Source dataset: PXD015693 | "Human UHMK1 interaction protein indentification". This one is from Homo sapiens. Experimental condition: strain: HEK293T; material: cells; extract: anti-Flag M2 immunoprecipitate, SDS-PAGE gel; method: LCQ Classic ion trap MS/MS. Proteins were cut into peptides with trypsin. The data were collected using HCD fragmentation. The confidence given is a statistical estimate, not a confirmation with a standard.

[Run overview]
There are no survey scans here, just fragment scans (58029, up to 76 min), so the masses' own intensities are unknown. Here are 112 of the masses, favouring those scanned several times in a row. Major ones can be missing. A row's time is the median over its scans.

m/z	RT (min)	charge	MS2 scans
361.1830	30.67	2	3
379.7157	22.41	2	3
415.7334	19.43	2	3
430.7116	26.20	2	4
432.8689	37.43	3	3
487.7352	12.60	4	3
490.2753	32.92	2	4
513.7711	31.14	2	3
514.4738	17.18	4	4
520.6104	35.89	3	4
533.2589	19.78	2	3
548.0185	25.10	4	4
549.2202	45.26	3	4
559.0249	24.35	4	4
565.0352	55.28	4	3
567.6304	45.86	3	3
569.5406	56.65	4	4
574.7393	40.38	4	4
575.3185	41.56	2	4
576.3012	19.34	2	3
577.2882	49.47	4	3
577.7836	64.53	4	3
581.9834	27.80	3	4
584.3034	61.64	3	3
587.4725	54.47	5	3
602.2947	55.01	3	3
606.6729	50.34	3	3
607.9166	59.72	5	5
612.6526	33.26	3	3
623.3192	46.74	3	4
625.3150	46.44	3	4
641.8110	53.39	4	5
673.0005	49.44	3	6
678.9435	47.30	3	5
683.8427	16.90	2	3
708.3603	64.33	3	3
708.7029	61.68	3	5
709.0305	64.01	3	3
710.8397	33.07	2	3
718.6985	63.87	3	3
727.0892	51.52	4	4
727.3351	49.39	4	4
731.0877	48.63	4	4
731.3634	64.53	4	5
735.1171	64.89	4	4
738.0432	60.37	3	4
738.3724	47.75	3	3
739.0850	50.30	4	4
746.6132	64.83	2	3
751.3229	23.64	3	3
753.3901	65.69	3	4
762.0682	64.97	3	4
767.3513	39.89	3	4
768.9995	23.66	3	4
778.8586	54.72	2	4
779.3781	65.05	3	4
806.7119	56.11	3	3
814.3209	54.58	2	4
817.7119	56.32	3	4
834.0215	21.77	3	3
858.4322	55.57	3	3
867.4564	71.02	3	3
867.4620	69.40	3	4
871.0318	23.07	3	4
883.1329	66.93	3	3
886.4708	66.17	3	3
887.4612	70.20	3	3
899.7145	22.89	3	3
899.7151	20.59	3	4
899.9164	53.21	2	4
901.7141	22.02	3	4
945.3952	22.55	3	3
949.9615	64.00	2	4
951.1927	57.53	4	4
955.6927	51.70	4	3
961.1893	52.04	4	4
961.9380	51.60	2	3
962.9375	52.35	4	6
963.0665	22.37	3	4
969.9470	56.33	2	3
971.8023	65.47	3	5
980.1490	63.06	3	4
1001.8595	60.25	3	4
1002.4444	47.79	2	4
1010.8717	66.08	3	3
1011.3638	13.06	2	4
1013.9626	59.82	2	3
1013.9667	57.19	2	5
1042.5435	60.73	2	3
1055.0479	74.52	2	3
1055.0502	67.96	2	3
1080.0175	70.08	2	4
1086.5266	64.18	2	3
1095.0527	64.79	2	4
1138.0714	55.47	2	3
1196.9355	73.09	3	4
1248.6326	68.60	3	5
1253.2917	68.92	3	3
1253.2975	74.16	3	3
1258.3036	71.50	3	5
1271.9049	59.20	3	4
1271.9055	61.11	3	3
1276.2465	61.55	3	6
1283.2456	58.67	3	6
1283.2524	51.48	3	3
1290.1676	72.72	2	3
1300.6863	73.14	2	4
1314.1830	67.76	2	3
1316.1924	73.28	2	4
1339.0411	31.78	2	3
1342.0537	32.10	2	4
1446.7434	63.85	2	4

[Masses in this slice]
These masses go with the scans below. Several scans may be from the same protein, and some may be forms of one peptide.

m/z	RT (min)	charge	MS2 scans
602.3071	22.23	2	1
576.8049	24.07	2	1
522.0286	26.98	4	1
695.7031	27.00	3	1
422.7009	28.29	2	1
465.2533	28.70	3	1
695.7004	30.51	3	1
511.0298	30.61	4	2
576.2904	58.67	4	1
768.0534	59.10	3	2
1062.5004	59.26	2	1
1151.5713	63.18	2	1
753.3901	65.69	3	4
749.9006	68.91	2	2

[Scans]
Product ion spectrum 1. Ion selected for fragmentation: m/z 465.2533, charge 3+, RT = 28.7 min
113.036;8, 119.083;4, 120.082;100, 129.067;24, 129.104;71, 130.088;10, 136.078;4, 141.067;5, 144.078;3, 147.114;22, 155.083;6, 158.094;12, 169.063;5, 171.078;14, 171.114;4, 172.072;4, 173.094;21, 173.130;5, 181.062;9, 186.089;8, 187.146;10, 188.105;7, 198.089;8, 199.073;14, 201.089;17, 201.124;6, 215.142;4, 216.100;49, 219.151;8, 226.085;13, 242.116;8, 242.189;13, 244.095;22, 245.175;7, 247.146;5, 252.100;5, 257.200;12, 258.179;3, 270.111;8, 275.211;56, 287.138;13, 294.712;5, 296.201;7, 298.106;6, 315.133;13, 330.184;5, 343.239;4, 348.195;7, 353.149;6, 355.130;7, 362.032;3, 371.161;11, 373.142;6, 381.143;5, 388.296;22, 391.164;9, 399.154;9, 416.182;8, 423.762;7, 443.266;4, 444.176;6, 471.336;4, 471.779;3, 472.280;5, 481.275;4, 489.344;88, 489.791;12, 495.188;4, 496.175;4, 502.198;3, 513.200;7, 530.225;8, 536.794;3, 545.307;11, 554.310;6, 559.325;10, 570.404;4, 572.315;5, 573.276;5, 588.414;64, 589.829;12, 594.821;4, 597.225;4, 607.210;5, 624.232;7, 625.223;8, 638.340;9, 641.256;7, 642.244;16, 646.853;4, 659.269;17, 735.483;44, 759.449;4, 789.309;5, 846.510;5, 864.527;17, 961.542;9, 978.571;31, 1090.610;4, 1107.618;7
Top hit: TNAENEFVTIKK (99%)
Peak annotations:
- 147.114: y1
- 275.211: y2
- 388.296: y3
- 489.344: y4
- 245.175: y4++
- 588.414: y5
- 294.712: y5++
- 735.483: y6
- 864.527: y7
- 978.571: y8
- 489.791: y8++
- 1107.618: y9
- 554.310: y9++
- 589.829: y10++
- 646.853: y11++
- 216.100: b2
- 287.138: b3
- 416.182: b4
- 530.225: b5
- 659.269: b6
- 129.104: y1-H2O
- 130.088: y1-NH3
- 257.200: y2-H2O
- 471.336: y4-H2O
- 570.404: y5-H2O
- 846.510: y7-H2O
- 423.762: y7-H2O++
- 961.542: y8-NH3
- 481.275: y8-NH3++
- 545.307: y9-H2O++
- 638.340: y11-NH3++
- 198.089: b2-H2O
- 199.073: b2-NH3
- 270.111: b3-NH3
- 399.154: b4-NH3
- 513.200: b5-NH3
- 641.256: b6-H2O
- 642.244: b6-NH3
- 789.309: b7-NH3
- 188.105: a2
- 158.094: int. NA-CO
- 173.094: int. AE-CO
- 173.130: int. VT-CO
- 186.089: int. NA
- 187.146: int. TI-CO
- 201.089: int. AE
- 201.124: int. VT
- 215.142: int. TI
- 219.151: int. FV-CO
- 226.085: int. EN-H2O
- 242.189: int. IK
- 244.095: int. EN
- 247.146: int. FV
- 315.133: int. NAE
- 330.184: int. FVT-H2O
- 343.239: int. TIK
- 348.195: int. FVT
- 355.130: int. ENE-H2O
- 373.142: int. ENE
- 391.164: int. NEF
- 444.176: int. AENE
- 120.082: immonium F

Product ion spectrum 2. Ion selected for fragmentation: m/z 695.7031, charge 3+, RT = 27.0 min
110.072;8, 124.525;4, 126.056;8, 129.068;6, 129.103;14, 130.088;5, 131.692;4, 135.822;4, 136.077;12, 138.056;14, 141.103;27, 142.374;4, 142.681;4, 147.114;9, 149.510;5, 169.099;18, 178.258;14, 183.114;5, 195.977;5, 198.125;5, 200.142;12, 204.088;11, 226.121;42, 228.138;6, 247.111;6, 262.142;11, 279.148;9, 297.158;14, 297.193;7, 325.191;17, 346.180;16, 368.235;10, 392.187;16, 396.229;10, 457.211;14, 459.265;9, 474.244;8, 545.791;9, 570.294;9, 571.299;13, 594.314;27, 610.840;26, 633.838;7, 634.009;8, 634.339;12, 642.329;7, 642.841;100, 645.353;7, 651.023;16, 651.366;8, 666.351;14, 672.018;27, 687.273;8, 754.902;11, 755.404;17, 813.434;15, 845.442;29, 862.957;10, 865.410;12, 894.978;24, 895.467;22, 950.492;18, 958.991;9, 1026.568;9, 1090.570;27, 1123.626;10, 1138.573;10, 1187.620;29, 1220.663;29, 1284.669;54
Top hit: APQVYT[+27.9949]IPPPKEQM[+15.9949]AKDK (70%) or another sequence or form (30%)
Peak annotations:
- 147.114: y1
- 262.142: y2
- 865.410: y7
- 1090.570: y9
- 545.791: y9++
- 1187.620: y10
- 594.314: y10++
- 1284.669: y11
- 642.841: y11++
- 845.442: y14++
- 894.978: y15++
- 958.991: y16++
- 672.018: y17+++
- 169.099: b2
- 297.158: b3
- 396.229: b4
- 1220.663: b11
- 610.840: b11++
- 129.103: y1-H2O
- 130.088: y1-NH3
- 1026.568: y9-CH4SO
- 1123.626: y10-CH4SO
- 633.838: y11-H2O++
- 634.339: y11-NH3++
- 754.902: y13-H2O++
- 755.404: y13-NH3++
- 813.434: y14-CH4SO++
- 950.492: y16-NH3++
- 279.148: b3-H2O
- 666.351: b12-H2O++
- 141.103: a2
- 368.235: a4
- 198.125: int. PQ-CO
- 200.142: int. AK
- 226.121: int. PQ
- 228.138: int. QV
- 325.191: int. PQV
- 392.187: int. VYT[+27.9949]
- 136.077: immonium Y

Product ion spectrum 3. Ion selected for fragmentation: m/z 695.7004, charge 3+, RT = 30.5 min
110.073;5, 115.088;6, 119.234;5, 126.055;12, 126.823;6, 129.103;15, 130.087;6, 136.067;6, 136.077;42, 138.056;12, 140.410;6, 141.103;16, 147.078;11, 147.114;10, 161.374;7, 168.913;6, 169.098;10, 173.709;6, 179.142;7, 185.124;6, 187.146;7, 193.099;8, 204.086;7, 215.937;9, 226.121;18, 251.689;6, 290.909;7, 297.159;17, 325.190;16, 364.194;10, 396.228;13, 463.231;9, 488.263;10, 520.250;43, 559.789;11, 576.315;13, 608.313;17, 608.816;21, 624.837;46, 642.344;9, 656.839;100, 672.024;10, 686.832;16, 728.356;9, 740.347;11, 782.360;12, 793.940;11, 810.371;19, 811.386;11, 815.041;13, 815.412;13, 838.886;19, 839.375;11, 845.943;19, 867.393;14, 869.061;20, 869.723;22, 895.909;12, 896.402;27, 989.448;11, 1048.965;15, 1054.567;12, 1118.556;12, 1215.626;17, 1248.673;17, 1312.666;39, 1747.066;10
Top hit: APQVYTIPPPK[+27.9949]EQM[+15.9949]AKDK (20%) or APQVYTIPPPKEQM[+15.9949]AK[+27.9949]DK (15%) or another sequence or form (65%)
Peak annotations under the best match:
- 147.114: y1
- 608.313: y5
- 1118.556: y9
- 559.789: y9++
- 1215.626: y10
- 1312.666: y11
- 656.839: y11++
- 672.024: y17+++
- 169.098: b2
- 297.159: b3
- 396.228: b4
- 129.103: y1-H2O
- 130.087: y1-NH3
- 1054.567: y9-CH4SO
- 1248.673: y11-CH4SO
- 624.837: y11-CH4SO++
- 141.103: a2
- 325.190: int. PQV
- 136.077: immonium Y

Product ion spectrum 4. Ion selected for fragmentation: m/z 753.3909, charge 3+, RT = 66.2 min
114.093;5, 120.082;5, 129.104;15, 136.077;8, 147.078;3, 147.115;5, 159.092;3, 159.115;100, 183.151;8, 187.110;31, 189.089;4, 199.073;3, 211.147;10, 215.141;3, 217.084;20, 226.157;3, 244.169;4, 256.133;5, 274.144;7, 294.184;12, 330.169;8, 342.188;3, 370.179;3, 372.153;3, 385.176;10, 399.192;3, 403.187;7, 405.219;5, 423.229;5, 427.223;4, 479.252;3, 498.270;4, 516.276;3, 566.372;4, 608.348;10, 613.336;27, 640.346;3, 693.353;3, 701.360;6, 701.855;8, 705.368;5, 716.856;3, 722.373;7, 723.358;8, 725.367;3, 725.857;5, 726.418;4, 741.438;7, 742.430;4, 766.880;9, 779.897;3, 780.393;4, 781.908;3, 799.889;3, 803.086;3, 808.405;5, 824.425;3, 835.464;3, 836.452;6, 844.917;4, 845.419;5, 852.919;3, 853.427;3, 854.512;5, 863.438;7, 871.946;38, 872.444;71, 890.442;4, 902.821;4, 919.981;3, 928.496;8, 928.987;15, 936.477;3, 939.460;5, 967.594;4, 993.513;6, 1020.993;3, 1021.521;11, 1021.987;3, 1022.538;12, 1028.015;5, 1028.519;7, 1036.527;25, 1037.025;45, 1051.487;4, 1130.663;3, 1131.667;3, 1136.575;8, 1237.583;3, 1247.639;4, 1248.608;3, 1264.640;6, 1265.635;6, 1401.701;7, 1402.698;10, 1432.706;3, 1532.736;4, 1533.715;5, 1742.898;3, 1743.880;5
Top hit: SVSELPIMHQDWLNGKEFK (99%)
Peak annotations:
- 147.115: y1
- 294.184: y2
- 423.229: y3
- 608.348: y5
- 722.373: y6
- 835.464: y7
- 1136.575: y9
- 1264.640: y10
- 1401.701: y11
- 701.360: y11++
- 1532.736: y12
- 766.880: y12++
- 1742.898: y14
- 871.946: y14++
- 928.496: y15++
- 1036.527: y17++
- 187.110: b2
- 274.144: b3
- 403.187: b4
- 516.276: b5
- 613.336: b6
- 726.418: b7
- 1237.583: b11
- 129.104: y1-H2O
- 405.219: y3-H2O
- 705.368: y6-NH3
- 1247.639: y10-NH3
- 863.438: y14-NH3++
- 919.981: y15-NH3++
- 1028.015: y17-NH3++
- 256.133: b3-H2O
- 385.176: b4-H2O
- 498.270: b5-H2O
- 845.419: b15-H2O++
- 159.115: a2
- 183.151: int. LP-CO
- 189.089: int. SE-CO
- 199.073: int. SE-H2O
- 211.147: int. LP
- 217.084: int. SE
- 330.169: int. SEL
- 342.188: int. PIM
- 427.223: int. SELP
- 479.252: int. PIMH
- 120.082: immonium F
- 159.092: immonium W
- 701.855: y11++ 13C
- 872.444: y14++ 13C
- 1028.519: y17-NH3++ 13C
- 1037.025: y17++ 13C
- 1265.635: y10 13C
- 1402.698: y11 13C

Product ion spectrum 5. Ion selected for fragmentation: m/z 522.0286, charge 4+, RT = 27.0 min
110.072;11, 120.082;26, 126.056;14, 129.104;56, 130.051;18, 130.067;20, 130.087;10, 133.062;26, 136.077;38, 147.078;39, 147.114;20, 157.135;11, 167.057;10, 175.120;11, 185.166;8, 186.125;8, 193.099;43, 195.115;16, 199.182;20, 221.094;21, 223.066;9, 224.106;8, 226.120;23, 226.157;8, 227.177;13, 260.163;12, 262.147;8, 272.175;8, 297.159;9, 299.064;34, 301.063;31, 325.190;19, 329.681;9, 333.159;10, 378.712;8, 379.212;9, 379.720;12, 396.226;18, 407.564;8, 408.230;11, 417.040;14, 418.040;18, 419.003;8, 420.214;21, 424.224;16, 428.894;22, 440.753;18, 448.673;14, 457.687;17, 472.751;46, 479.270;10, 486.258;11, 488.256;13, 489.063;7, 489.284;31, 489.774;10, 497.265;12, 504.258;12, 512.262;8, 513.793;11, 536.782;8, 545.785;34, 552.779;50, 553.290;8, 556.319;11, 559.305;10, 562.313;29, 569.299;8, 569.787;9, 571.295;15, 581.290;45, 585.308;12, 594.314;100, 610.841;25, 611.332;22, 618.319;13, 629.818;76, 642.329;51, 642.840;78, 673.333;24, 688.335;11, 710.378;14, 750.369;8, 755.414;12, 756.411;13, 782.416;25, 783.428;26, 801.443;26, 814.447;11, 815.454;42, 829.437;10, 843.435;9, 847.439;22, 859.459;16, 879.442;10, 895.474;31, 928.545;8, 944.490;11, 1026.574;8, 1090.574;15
Top hit: [+27.9949]-APQVYTIPPPKEQM[+15.9949]AKDK (80%) or APQVYT[+27.9949]IPPPKEQM[+15.9949]AKDK (10%)
Peak annotations under the best match:
- 147.114: y1
- 262.147: y2
- 497.265: y8++
- 1090.574: y9
- 545.785: y9++
- 594.314: y10++
- 642.840: y11++
- 428.894: y11+++
- 424.224: b4
- 688.335: b6
- 610.841: b11++
- 129.104: y1-H2O
- 130.087: y1-NH3
- 488.256: y8-H2O++
- 536.782: y9-H2O++
- 562.313: y10-CH4SO++
- 585.308: y10-H2O++
- 297.159: a3
- 396.226: a4
- 325.190: int. PQV
- 136.077: immonium Y

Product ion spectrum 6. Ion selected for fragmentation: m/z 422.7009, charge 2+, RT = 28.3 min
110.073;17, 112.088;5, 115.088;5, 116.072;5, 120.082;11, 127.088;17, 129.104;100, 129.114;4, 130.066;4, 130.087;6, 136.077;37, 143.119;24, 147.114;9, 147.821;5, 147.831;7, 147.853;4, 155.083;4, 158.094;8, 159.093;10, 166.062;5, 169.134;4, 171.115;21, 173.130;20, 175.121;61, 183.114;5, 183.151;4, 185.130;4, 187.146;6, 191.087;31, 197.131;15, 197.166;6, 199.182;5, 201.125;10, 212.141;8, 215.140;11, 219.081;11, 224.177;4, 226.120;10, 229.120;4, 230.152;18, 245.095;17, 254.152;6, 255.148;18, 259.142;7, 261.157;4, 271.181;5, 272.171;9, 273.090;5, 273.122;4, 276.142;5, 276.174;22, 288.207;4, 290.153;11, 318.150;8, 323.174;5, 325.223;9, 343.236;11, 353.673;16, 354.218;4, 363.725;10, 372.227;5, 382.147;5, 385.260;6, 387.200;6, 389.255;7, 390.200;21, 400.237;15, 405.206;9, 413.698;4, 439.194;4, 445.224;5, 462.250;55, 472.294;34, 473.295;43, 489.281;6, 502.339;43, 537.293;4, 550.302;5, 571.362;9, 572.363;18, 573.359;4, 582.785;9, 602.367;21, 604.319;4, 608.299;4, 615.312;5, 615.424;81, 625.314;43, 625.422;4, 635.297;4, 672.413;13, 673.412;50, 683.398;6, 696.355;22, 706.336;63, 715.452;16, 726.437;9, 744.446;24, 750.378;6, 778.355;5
Top hit: unassigned

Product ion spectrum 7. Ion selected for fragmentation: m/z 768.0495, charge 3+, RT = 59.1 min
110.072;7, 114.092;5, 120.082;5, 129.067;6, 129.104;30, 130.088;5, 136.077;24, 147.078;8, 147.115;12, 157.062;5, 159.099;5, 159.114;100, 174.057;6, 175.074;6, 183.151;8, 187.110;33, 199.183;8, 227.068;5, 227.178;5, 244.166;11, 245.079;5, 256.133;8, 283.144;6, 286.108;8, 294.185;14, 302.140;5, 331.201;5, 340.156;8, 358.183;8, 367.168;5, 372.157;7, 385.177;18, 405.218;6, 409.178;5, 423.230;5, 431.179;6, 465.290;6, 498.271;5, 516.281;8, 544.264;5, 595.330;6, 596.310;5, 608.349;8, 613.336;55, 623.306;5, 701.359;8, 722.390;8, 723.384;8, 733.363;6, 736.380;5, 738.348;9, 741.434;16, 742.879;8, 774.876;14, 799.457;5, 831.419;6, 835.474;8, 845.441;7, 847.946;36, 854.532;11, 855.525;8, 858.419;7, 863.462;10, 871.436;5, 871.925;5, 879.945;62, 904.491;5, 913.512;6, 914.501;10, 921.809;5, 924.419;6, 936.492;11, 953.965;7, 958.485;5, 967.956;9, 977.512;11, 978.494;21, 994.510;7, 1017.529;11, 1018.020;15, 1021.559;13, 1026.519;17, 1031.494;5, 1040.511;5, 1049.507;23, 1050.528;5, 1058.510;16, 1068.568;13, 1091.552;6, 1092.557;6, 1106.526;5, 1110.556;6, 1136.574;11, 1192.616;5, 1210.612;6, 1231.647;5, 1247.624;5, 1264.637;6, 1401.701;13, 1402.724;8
Relative to scan 4, this peptide measures about 43.98 Da heavier. Shared peaks include that scan's y3, y5, y6, y7, y9, y10, y11 and y11++. Shifted by that mass, divided by the ion's charge: scan 4's y17++ to 1058.510.
Top hit: SVS[+27.9949]ELPIM[+15.9949]HQDWLNGKEFK (85%) or another sequence or form (15%)
Peak annotations:
- 147.115: y1
- 294.185: y2
- 423.230: y3
- 608.349: y5
- 722.390: y6
- 835.474: y7
- 1021.559: y8
- 1136.574: y9
- 1264.637: y10
- 1401.701: y11
- 701.359: y11++
- 774.876: y12++
- 831.419: y13++
- 879.945: y14++
- 936.492: y15++
- 1058.510: y17++
- 187.110: b2
- 302.140: b3
- 431.179: b4
- 544.264: b5
- 129.104: y1-H2O
- 130.088: y1-NH3
- 405.218: y3-H2O
- 1247.624: y10-NH3
- 742.879: y12-CH4SO++
- 847.946: y14-CH4SO++
- 871.436: y14-NH3++
- 904.491: y15-CH4SO++
- 1026.519: y17-CH4SO++
- 1049.507: y17-H2O++
- 623.306: b6-H2O
- 736.380: b7-H2O
- 159.114: a2
- 227.068: int. S[+27.9949]E-H2O
- 245.079: int. S[+27.9949]E
- 358.183: int. PIM[+15.9949]
- 110.072: immonium H
- 120.082: immonium F

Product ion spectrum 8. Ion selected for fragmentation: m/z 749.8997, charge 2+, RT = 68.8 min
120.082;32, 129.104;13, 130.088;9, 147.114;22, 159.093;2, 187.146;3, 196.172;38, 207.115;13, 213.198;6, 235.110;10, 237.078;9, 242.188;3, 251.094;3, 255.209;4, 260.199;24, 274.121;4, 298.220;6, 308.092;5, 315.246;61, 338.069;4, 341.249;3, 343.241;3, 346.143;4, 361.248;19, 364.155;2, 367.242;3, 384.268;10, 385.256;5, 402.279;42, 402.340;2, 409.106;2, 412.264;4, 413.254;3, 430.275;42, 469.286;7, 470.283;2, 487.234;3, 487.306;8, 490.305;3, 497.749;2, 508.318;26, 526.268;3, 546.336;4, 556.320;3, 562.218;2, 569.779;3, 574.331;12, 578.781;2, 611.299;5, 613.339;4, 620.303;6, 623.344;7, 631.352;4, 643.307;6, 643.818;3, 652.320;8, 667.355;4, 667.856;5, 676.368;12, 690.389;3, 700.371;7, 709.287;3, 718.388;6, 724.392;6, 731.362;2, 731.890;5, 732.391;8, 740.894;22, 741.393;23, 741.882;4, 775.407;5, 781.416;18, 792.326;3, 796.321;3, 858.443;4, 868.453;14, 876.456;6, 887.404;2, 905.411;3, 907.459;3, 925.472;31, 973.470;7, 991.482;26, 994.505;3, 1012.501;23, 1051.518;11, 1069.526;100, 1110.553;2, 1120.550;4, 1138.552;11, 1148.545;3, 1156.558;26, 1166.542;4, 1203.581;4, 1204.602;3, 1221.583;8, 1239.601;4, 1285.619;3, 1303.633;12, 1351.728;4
Top hit: KC[+57.0215]EGGKAM[+15.9949]LFTLK (90%)
Peak annotations:
- 147.114: y1
- 260.199: y2
- 361.248: y3
- 508.318: y4
- 731.362: b7
- 991.482: b9
- 1138.552: b10
- 569.779: b10++
- 1239.601: b11
- 620.303: b11++
- 129.104: y1-H2O
- 130.088: y1-NH3
- 242.188: y2-H2O
- 343.241: y3-H2O
- 490.305: y4-H2O
- 973.470: b9-H2O
- 487.234: b9-H2O++
- 1120.550: b10-H2O
- 1221.583: b11-H2O
- 611.299: b11-H2O++
- 1110.553: a10
- 740.894: precursor-H2O++
- 741.393: precursor-NH3++
- 120.082: immonium F

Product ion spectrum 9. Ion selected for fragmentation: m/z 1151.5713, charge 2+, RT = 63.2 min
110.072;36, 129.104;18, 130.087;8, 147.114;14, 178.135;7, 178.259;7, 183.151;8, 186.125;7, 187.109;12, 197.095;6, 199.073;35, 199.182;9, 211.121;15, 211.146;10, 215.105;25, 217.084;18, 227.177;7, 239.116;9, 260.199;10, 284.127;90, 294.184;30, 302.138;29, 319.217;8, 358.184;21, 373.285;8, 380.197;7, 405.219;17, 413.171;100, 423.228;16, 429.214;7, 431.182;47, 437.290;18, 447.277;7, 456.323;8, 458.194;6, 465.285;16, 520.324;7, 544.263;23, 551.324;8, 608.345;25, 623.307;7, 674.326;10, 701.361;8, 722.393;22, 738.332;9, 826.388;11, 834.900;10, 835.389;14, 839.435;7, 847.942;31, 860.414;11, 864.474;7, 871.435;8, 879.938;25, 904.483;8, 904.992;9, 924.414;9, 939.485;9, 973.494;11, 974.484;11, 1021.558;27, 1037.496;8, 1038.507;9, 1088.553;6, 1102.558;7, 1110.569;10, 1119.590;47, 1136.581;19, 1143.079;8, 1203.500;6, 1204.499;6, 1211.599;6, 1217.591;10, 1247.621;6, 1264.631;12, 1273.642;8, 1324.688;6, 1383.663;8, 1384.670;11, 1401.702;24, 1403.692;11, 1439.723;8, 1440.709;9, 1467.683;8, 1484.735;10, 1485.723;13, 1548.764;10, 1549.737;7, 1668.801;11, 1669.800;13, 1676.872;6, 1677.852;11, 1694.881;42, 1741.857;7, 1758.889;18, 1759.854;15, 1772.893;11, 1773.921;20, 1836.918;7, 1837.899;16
Same neutral mass as scan 7, at another charge, but 4 min later. A modification may sit on another residue here, which would move the fragments between the two sites. Shared peaks include that scan's y5, y6, y8, y9, y10, y11, y11++ and y14++.
Top hit: [+27.9949]-SVSELPIM[+15.9949]HQDWLNGKEFK (85%) or another sequence or form (15%)
Peak annotations:
- 147.114: y1
- 294.184: y2
- 423.228: y3
- 551.324: y4
- 608.345: y5
- 722.393: y6
- 1021.558: y8
- 1136.581: y9
- 1264.631: y10
- 1401.702: y11
- 701.361: y11++
- 1548.764: y12
- 1758.889: y14
- 879.938: y14++
- 215.105: b2
- 302.138: b3
- 431.182: b4
- 544.263: b5
- 1038.507: b9
- 1467.683: b12
- 129.104: y1-H2O
- 130.087: y1-NH3
- 405.219: y3-H2O
- 1247.621: y10-NH3
- 1384.670: y11-NH3
- 1484.735: y12-CH4SO
- 1694.881: y14-CH4SO
- 1741.857: y14-NH3
- 847.942: y14-CH4SO++
- 871.435: y14-NH3++
- 197.095: b2-H2O
- 284.127: b3-H2O
- 413.171: b4-H2O
- 623.307: b6-H2O
- 1102.558: b10-CH4SO
- 1217.591: b11-CH4SO
- 187.109: a2
- 183.151: int. LP-CO
- 186.125: int. GK
- 199.073: int. SE-H2O
- 211.146: int. LP
- 217.084: int. SE
- 358.184: int. PIM[+15.9949]
- 429.214: int. NGKE
- 738.332: int. PIM[+15.9949]HQD
- 110.072: immonium H

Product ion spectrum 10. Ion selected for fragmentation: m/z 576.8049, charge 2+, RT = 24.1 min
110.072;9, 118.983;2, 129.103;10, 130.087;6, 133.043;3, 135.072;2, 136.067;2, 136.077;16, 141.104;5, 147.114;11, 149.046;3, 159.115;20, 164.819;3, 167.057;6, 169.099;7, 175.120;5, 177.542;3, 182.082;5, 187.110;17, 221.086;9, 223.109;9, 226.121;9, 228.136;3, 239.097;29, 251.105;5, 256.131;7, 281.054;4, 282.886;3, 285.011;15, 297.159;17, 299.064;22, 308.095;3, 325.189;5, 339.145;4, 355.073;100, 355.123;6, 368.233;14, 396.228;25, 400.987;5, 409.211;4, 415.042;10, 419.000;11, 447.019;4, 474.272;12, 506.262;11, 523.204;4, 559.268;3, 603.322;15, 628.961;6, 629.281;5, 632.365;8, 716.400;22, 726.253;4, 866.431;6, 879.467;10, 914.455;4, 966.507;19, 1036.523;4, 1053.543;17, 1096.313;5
Top hit: VSSYLEGQAAK (99%)
Peak annotations:
- 147.114: y1
- 474.272: y5
- 603.322: y6
- 716.400: y7
- 879.467: y8
- 966.507: y9
- 1053.543: y10
- 187.110: b2
- 129.103: y1-H2O
- 130.087: y1-NH3
- 1036.523: y10-NH3
- 169.099: b2-H2O
- 256.131: b3-H2O
- 159.115: a2
- 136.077: immonium Y

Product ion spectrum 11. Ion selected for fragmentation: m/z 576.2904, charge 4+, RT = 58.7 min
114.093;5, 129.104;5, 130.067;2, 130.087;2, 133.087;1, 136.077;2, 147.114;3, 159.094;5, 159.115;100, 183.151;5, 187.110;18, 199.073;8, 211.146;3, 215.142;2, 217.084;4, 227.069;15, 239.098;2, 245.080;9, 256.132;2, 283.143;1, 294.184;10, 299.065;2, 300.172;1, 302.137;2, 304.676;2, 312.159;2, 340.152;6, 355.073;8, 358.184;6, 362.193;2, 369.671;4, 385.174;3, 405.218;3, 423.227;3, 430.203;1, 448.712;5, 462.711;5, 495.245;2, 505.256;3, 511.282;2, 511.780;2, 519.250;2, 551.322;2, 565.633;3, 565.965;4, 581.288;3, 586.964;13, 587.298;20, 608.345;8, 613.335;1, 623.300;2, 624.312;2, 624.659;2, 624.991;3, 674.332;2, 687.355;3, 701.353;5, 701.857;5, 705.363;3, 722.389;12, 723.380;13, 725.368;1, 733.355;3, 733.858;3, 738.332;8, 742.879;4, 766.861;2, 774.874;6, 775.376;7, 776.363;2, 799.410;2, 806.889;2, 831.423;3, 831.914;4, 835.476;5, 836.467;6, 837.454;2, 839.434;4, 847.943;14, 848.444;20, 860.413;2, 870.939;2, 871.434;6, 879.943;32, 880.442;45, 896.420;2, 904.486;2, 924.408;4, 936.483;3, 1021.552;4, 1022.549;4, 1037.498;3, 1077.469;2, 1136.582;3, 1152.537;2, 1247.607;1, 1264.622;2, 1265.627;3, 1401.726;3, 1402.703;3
Same neutral mass as scan 9, in a different charge state, but 5 min earlier. A modification may sit on another residue here, which would move the fragments between the two sites. The peaks in common include that scan's y3, y4, y5, y6, y8, y9, y11++ and y14++.
Top hit: SVS[+27.9949]ELPIM[+15.9949]HQDWLNGKEFK (70%) or [+27.9949]-SVSELPIM[+15.9949]HQDWLNGKEFK (15%) or another sequence or form (15%)
Peak annotations under the best match:
- 147.114: y1
- 294.184: y2
- 423.227: y3
- 551.322: y4
- 608.345: y5
- 304.676: y5++
- 722.389: y6
- 835.476: y7
- 1021.552: y8
- 511.282: y8++
- 1136.582: y9
- 701.353: y11++
- 774.874: y12++
- 831.423: y13++
- 879.943: y14++
- 586.964: y14+++
- 936.483: y15++
- 624.659: y15+++
- 187.110: b2
- 302.137: b3
- 129.104: y1-H2O
- 130.087: y1-NH3
- 405.218: y3-H2O
- 705.363: y6-NH3
- 1247.607: y10-NH3
- 624.312: y10-NH3++
- 742.879: y12-CH4SO++
- 847.943: y14-CH4SO++
- 870.939: y14-H2O++
- 871.434: y14-NH3++
- 904.486: y15-CH4SO++
- 159.115: a2
- 183.151: int. LP-CO
- 211.146: int. LP
- 217.084: int. S[+27.9949]E-CO
- 227.069: int. S[+27.9949]E-H2O
- 245.080: int. S[+27.9949]E
- 300.172: int. WL
- 358.184: int. PIM[+15.9949]
- 495.245: int. PIM[+15.9949]H
- 623.300: int. PIM[+15.9949]HQ
- 738.332: int. PIM[+15.9949]HQD
- 159.094: immonium W
- 511.780: y8++ 13C
- 587.298: y14+++ 13C
- 624.991: y15+++ 13C
- 701.857: y11++ 13C
- 775.376: y12++ 13C
- 848.444: y14-CH4SO++ 13C
- 880.442: y14++ 13C
- 1022.549: y8 13C

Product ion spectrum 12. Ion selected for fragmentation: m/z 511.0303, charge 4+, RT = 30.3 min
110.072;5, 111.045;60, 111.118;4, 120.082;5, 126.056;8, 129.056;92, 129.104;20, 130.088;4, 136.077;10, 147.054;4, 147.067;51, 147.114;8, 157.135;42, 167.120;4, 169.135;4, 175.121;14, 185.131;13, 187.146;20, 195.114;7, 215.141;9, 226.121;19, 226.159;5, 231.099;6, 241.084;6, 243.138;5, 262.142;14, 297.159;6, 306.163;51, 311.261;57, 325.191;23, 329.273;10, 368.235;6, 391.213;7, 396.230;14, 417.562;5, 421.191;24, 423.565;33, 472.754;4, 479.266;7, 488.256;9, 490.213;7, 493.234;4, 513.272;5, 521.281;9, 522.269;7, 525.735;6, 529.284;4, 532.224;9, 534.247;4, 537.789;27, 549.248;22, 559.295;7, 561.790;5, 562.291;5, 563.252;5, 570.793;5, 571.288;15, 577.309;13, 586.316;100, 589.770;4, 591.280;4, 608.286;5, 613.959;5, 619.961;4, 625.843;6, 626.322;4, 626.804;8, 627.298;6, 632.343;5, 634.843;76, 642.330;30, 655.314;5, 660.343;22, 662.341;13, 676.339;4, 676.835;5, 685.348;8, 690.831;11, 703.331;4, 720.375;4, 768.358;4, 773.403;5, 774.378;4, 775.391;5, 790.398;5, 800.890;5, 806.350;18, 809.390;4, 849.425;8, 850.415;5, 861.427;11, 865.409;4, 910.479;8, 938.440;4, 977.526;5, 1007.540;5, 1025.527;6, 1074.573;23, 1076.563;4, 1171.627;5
Top hit: APQVYTIPPPKEQMAKDK (99%)
Peak annotations:
- 147.114: y1
- 262.142: y2
- 720.375: y6
- 849.425: y7
- 977.526: y8
- 1074.573: y9
- 537.789: y9++
- 1171.627: y10
- 586.316: y10++
- 391.213: y10+++
- 634.843: y11++
- 423.565: y11+++
- 297.159: b3
- 396.230: b4
- 559.295: b5
- 660.343: b6
- 632.343: b17+++
- 129.104: y1-H2O
- 130.088: y1-NH3
- 577.309: y10-H2O++
- 625.843: y11-H2O++
- 642.330: b6-H2O
- 368.235: a4
- 325.191: int. PQV
- 488.256: int. PQVY
- 136.077: immonium Y
Apparently also in the isolation window: ALEEETKNHEAQIQDMR, charge 4, m/z 511.25; its peaks: y1 175.121, b2 185.131, y2 306.163, y3 421.191, y4 549.248, y5 662.341, y6 790.398

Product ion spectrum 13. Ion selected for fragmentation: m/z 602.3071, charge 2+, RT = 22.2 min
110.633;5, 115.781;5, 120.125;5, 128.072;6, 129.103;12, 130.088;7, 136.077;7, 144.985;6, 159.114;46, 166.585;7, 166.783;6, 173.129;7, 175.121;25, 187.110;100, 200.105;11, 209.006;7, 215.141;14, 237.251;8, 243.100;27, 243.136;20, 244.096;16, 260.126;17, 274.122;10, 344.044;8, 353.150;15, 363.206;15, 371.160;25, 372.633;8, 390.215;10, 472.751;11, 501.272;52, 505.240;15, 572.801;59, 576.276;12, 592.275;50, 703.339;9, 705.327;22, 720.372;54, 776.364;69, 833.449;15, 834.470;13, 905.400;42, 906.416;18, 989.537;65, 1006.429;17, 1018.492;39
Top hit: [+27.9949]-VDQLKSDQSR (80%) or another sequence or form (20%)
Peak annotations:
- 175.121: y1
- 390.215: y3
- 505.240: y4
- 592.275: y5
- 720.372: y6
- 833.449: y7
- 128.072: b1
- 243.100: b2
- 371.160: b3
- 703.339: y6-NH3
- 472.751: y8-NH3++
- 353.150: b3-H2O

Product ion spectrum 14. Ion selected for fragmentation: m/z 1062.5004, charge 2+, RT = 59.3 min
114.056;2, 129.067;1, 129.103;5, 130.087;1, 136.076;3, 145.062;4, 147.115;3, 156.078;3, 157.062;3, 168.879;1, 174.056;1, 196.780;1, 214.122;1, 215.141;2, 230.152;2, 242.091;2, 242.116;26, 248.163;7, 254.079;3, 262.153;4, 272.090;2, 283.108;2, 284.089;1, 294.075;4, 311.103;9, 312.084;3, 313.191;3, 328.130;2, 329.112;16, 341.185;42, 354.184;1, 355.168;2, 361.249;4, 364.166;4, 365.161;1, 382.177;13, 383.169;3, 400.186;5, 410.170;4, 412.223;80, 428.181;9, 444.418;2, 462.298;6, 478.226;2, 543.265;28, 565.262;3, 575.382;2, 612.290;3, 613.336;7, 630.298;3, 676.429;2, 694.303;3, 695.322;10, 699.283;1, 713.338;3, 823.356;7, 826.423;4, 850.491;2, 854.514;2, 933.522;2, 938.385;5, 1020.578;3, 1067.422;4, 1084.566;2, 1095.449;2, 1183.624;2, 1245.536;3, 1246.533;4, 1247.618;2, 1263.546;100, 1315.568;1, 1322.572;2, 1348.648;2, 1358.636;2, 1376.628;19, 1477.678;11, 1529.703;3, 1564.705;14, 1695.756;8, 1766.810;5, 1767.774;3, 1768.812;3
Top hit: DQDSKDSTYSM[+15.9949]SSTLTLTK (90%)
Peak annotations:
- 147.115: y1
- 248.163: y2
- 361.249: y3
- 462.298: y4
- 575.382: y5
- 676.429: y6
- 850.491: y8
- 1084.566: y10
- 1247.618: y11
- 129.103: y1-H2O
- 130.087: y1-NH3
- 230.152: y2-H2O
- 1183.624: y11-CH4SO
- 136.076: immonium Y

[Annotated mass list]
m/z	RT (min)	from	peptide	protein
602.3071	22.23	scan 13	[+27.9949]-VDQLKSDQSR (uncertain)	KRT1 (or a close relative), a contaminant, if the peptide is right
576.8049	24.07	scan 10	VSSYLEGQAAK	GCG
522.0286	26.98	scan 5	[+27.9949]-APQVYTIPPPKEQM[+15.9949]AKDK (site uncertain)	-
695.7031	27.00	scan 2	APQVYT[+27.9949]IPPPKEQM[+15.9949]AKDK (uncertain)	-
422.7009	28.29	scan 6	unassigned	-
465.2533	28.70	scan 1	TNAENEFVTIKK	KRT1 (or a close relative), a contaminant
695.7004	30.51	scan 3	APQVYTIPPPK[+27.9949]EQM[+15.9949]AKDK (only a guess)	-
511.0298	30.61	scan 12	APQVYTIPPPKEQMAKDK	-
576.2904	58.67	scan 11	SVS[+27.9949]ELPIM[+15.9949]HQDWLNGKEFK (site uncertain)	-
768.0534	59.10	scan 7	SVS[+27.9949]ELPIM[+15.9949]HQDWLNGKEFK	-
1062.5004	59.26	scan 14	DQDSKDSTYSM[+15.9949]SSTLTLTK	-
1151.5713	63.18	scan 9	[+27.9949]-SVSELPIM[+15.9949]HQDWLNGKEFK	-
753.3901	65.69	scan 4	SVSELPIMHQDWLNGKEFK	-
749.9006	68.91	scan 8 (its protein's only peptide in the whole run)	KC[+57.0215]EGGKAM[+15.9949]LFTLK	OCR1 (rests on one peptide)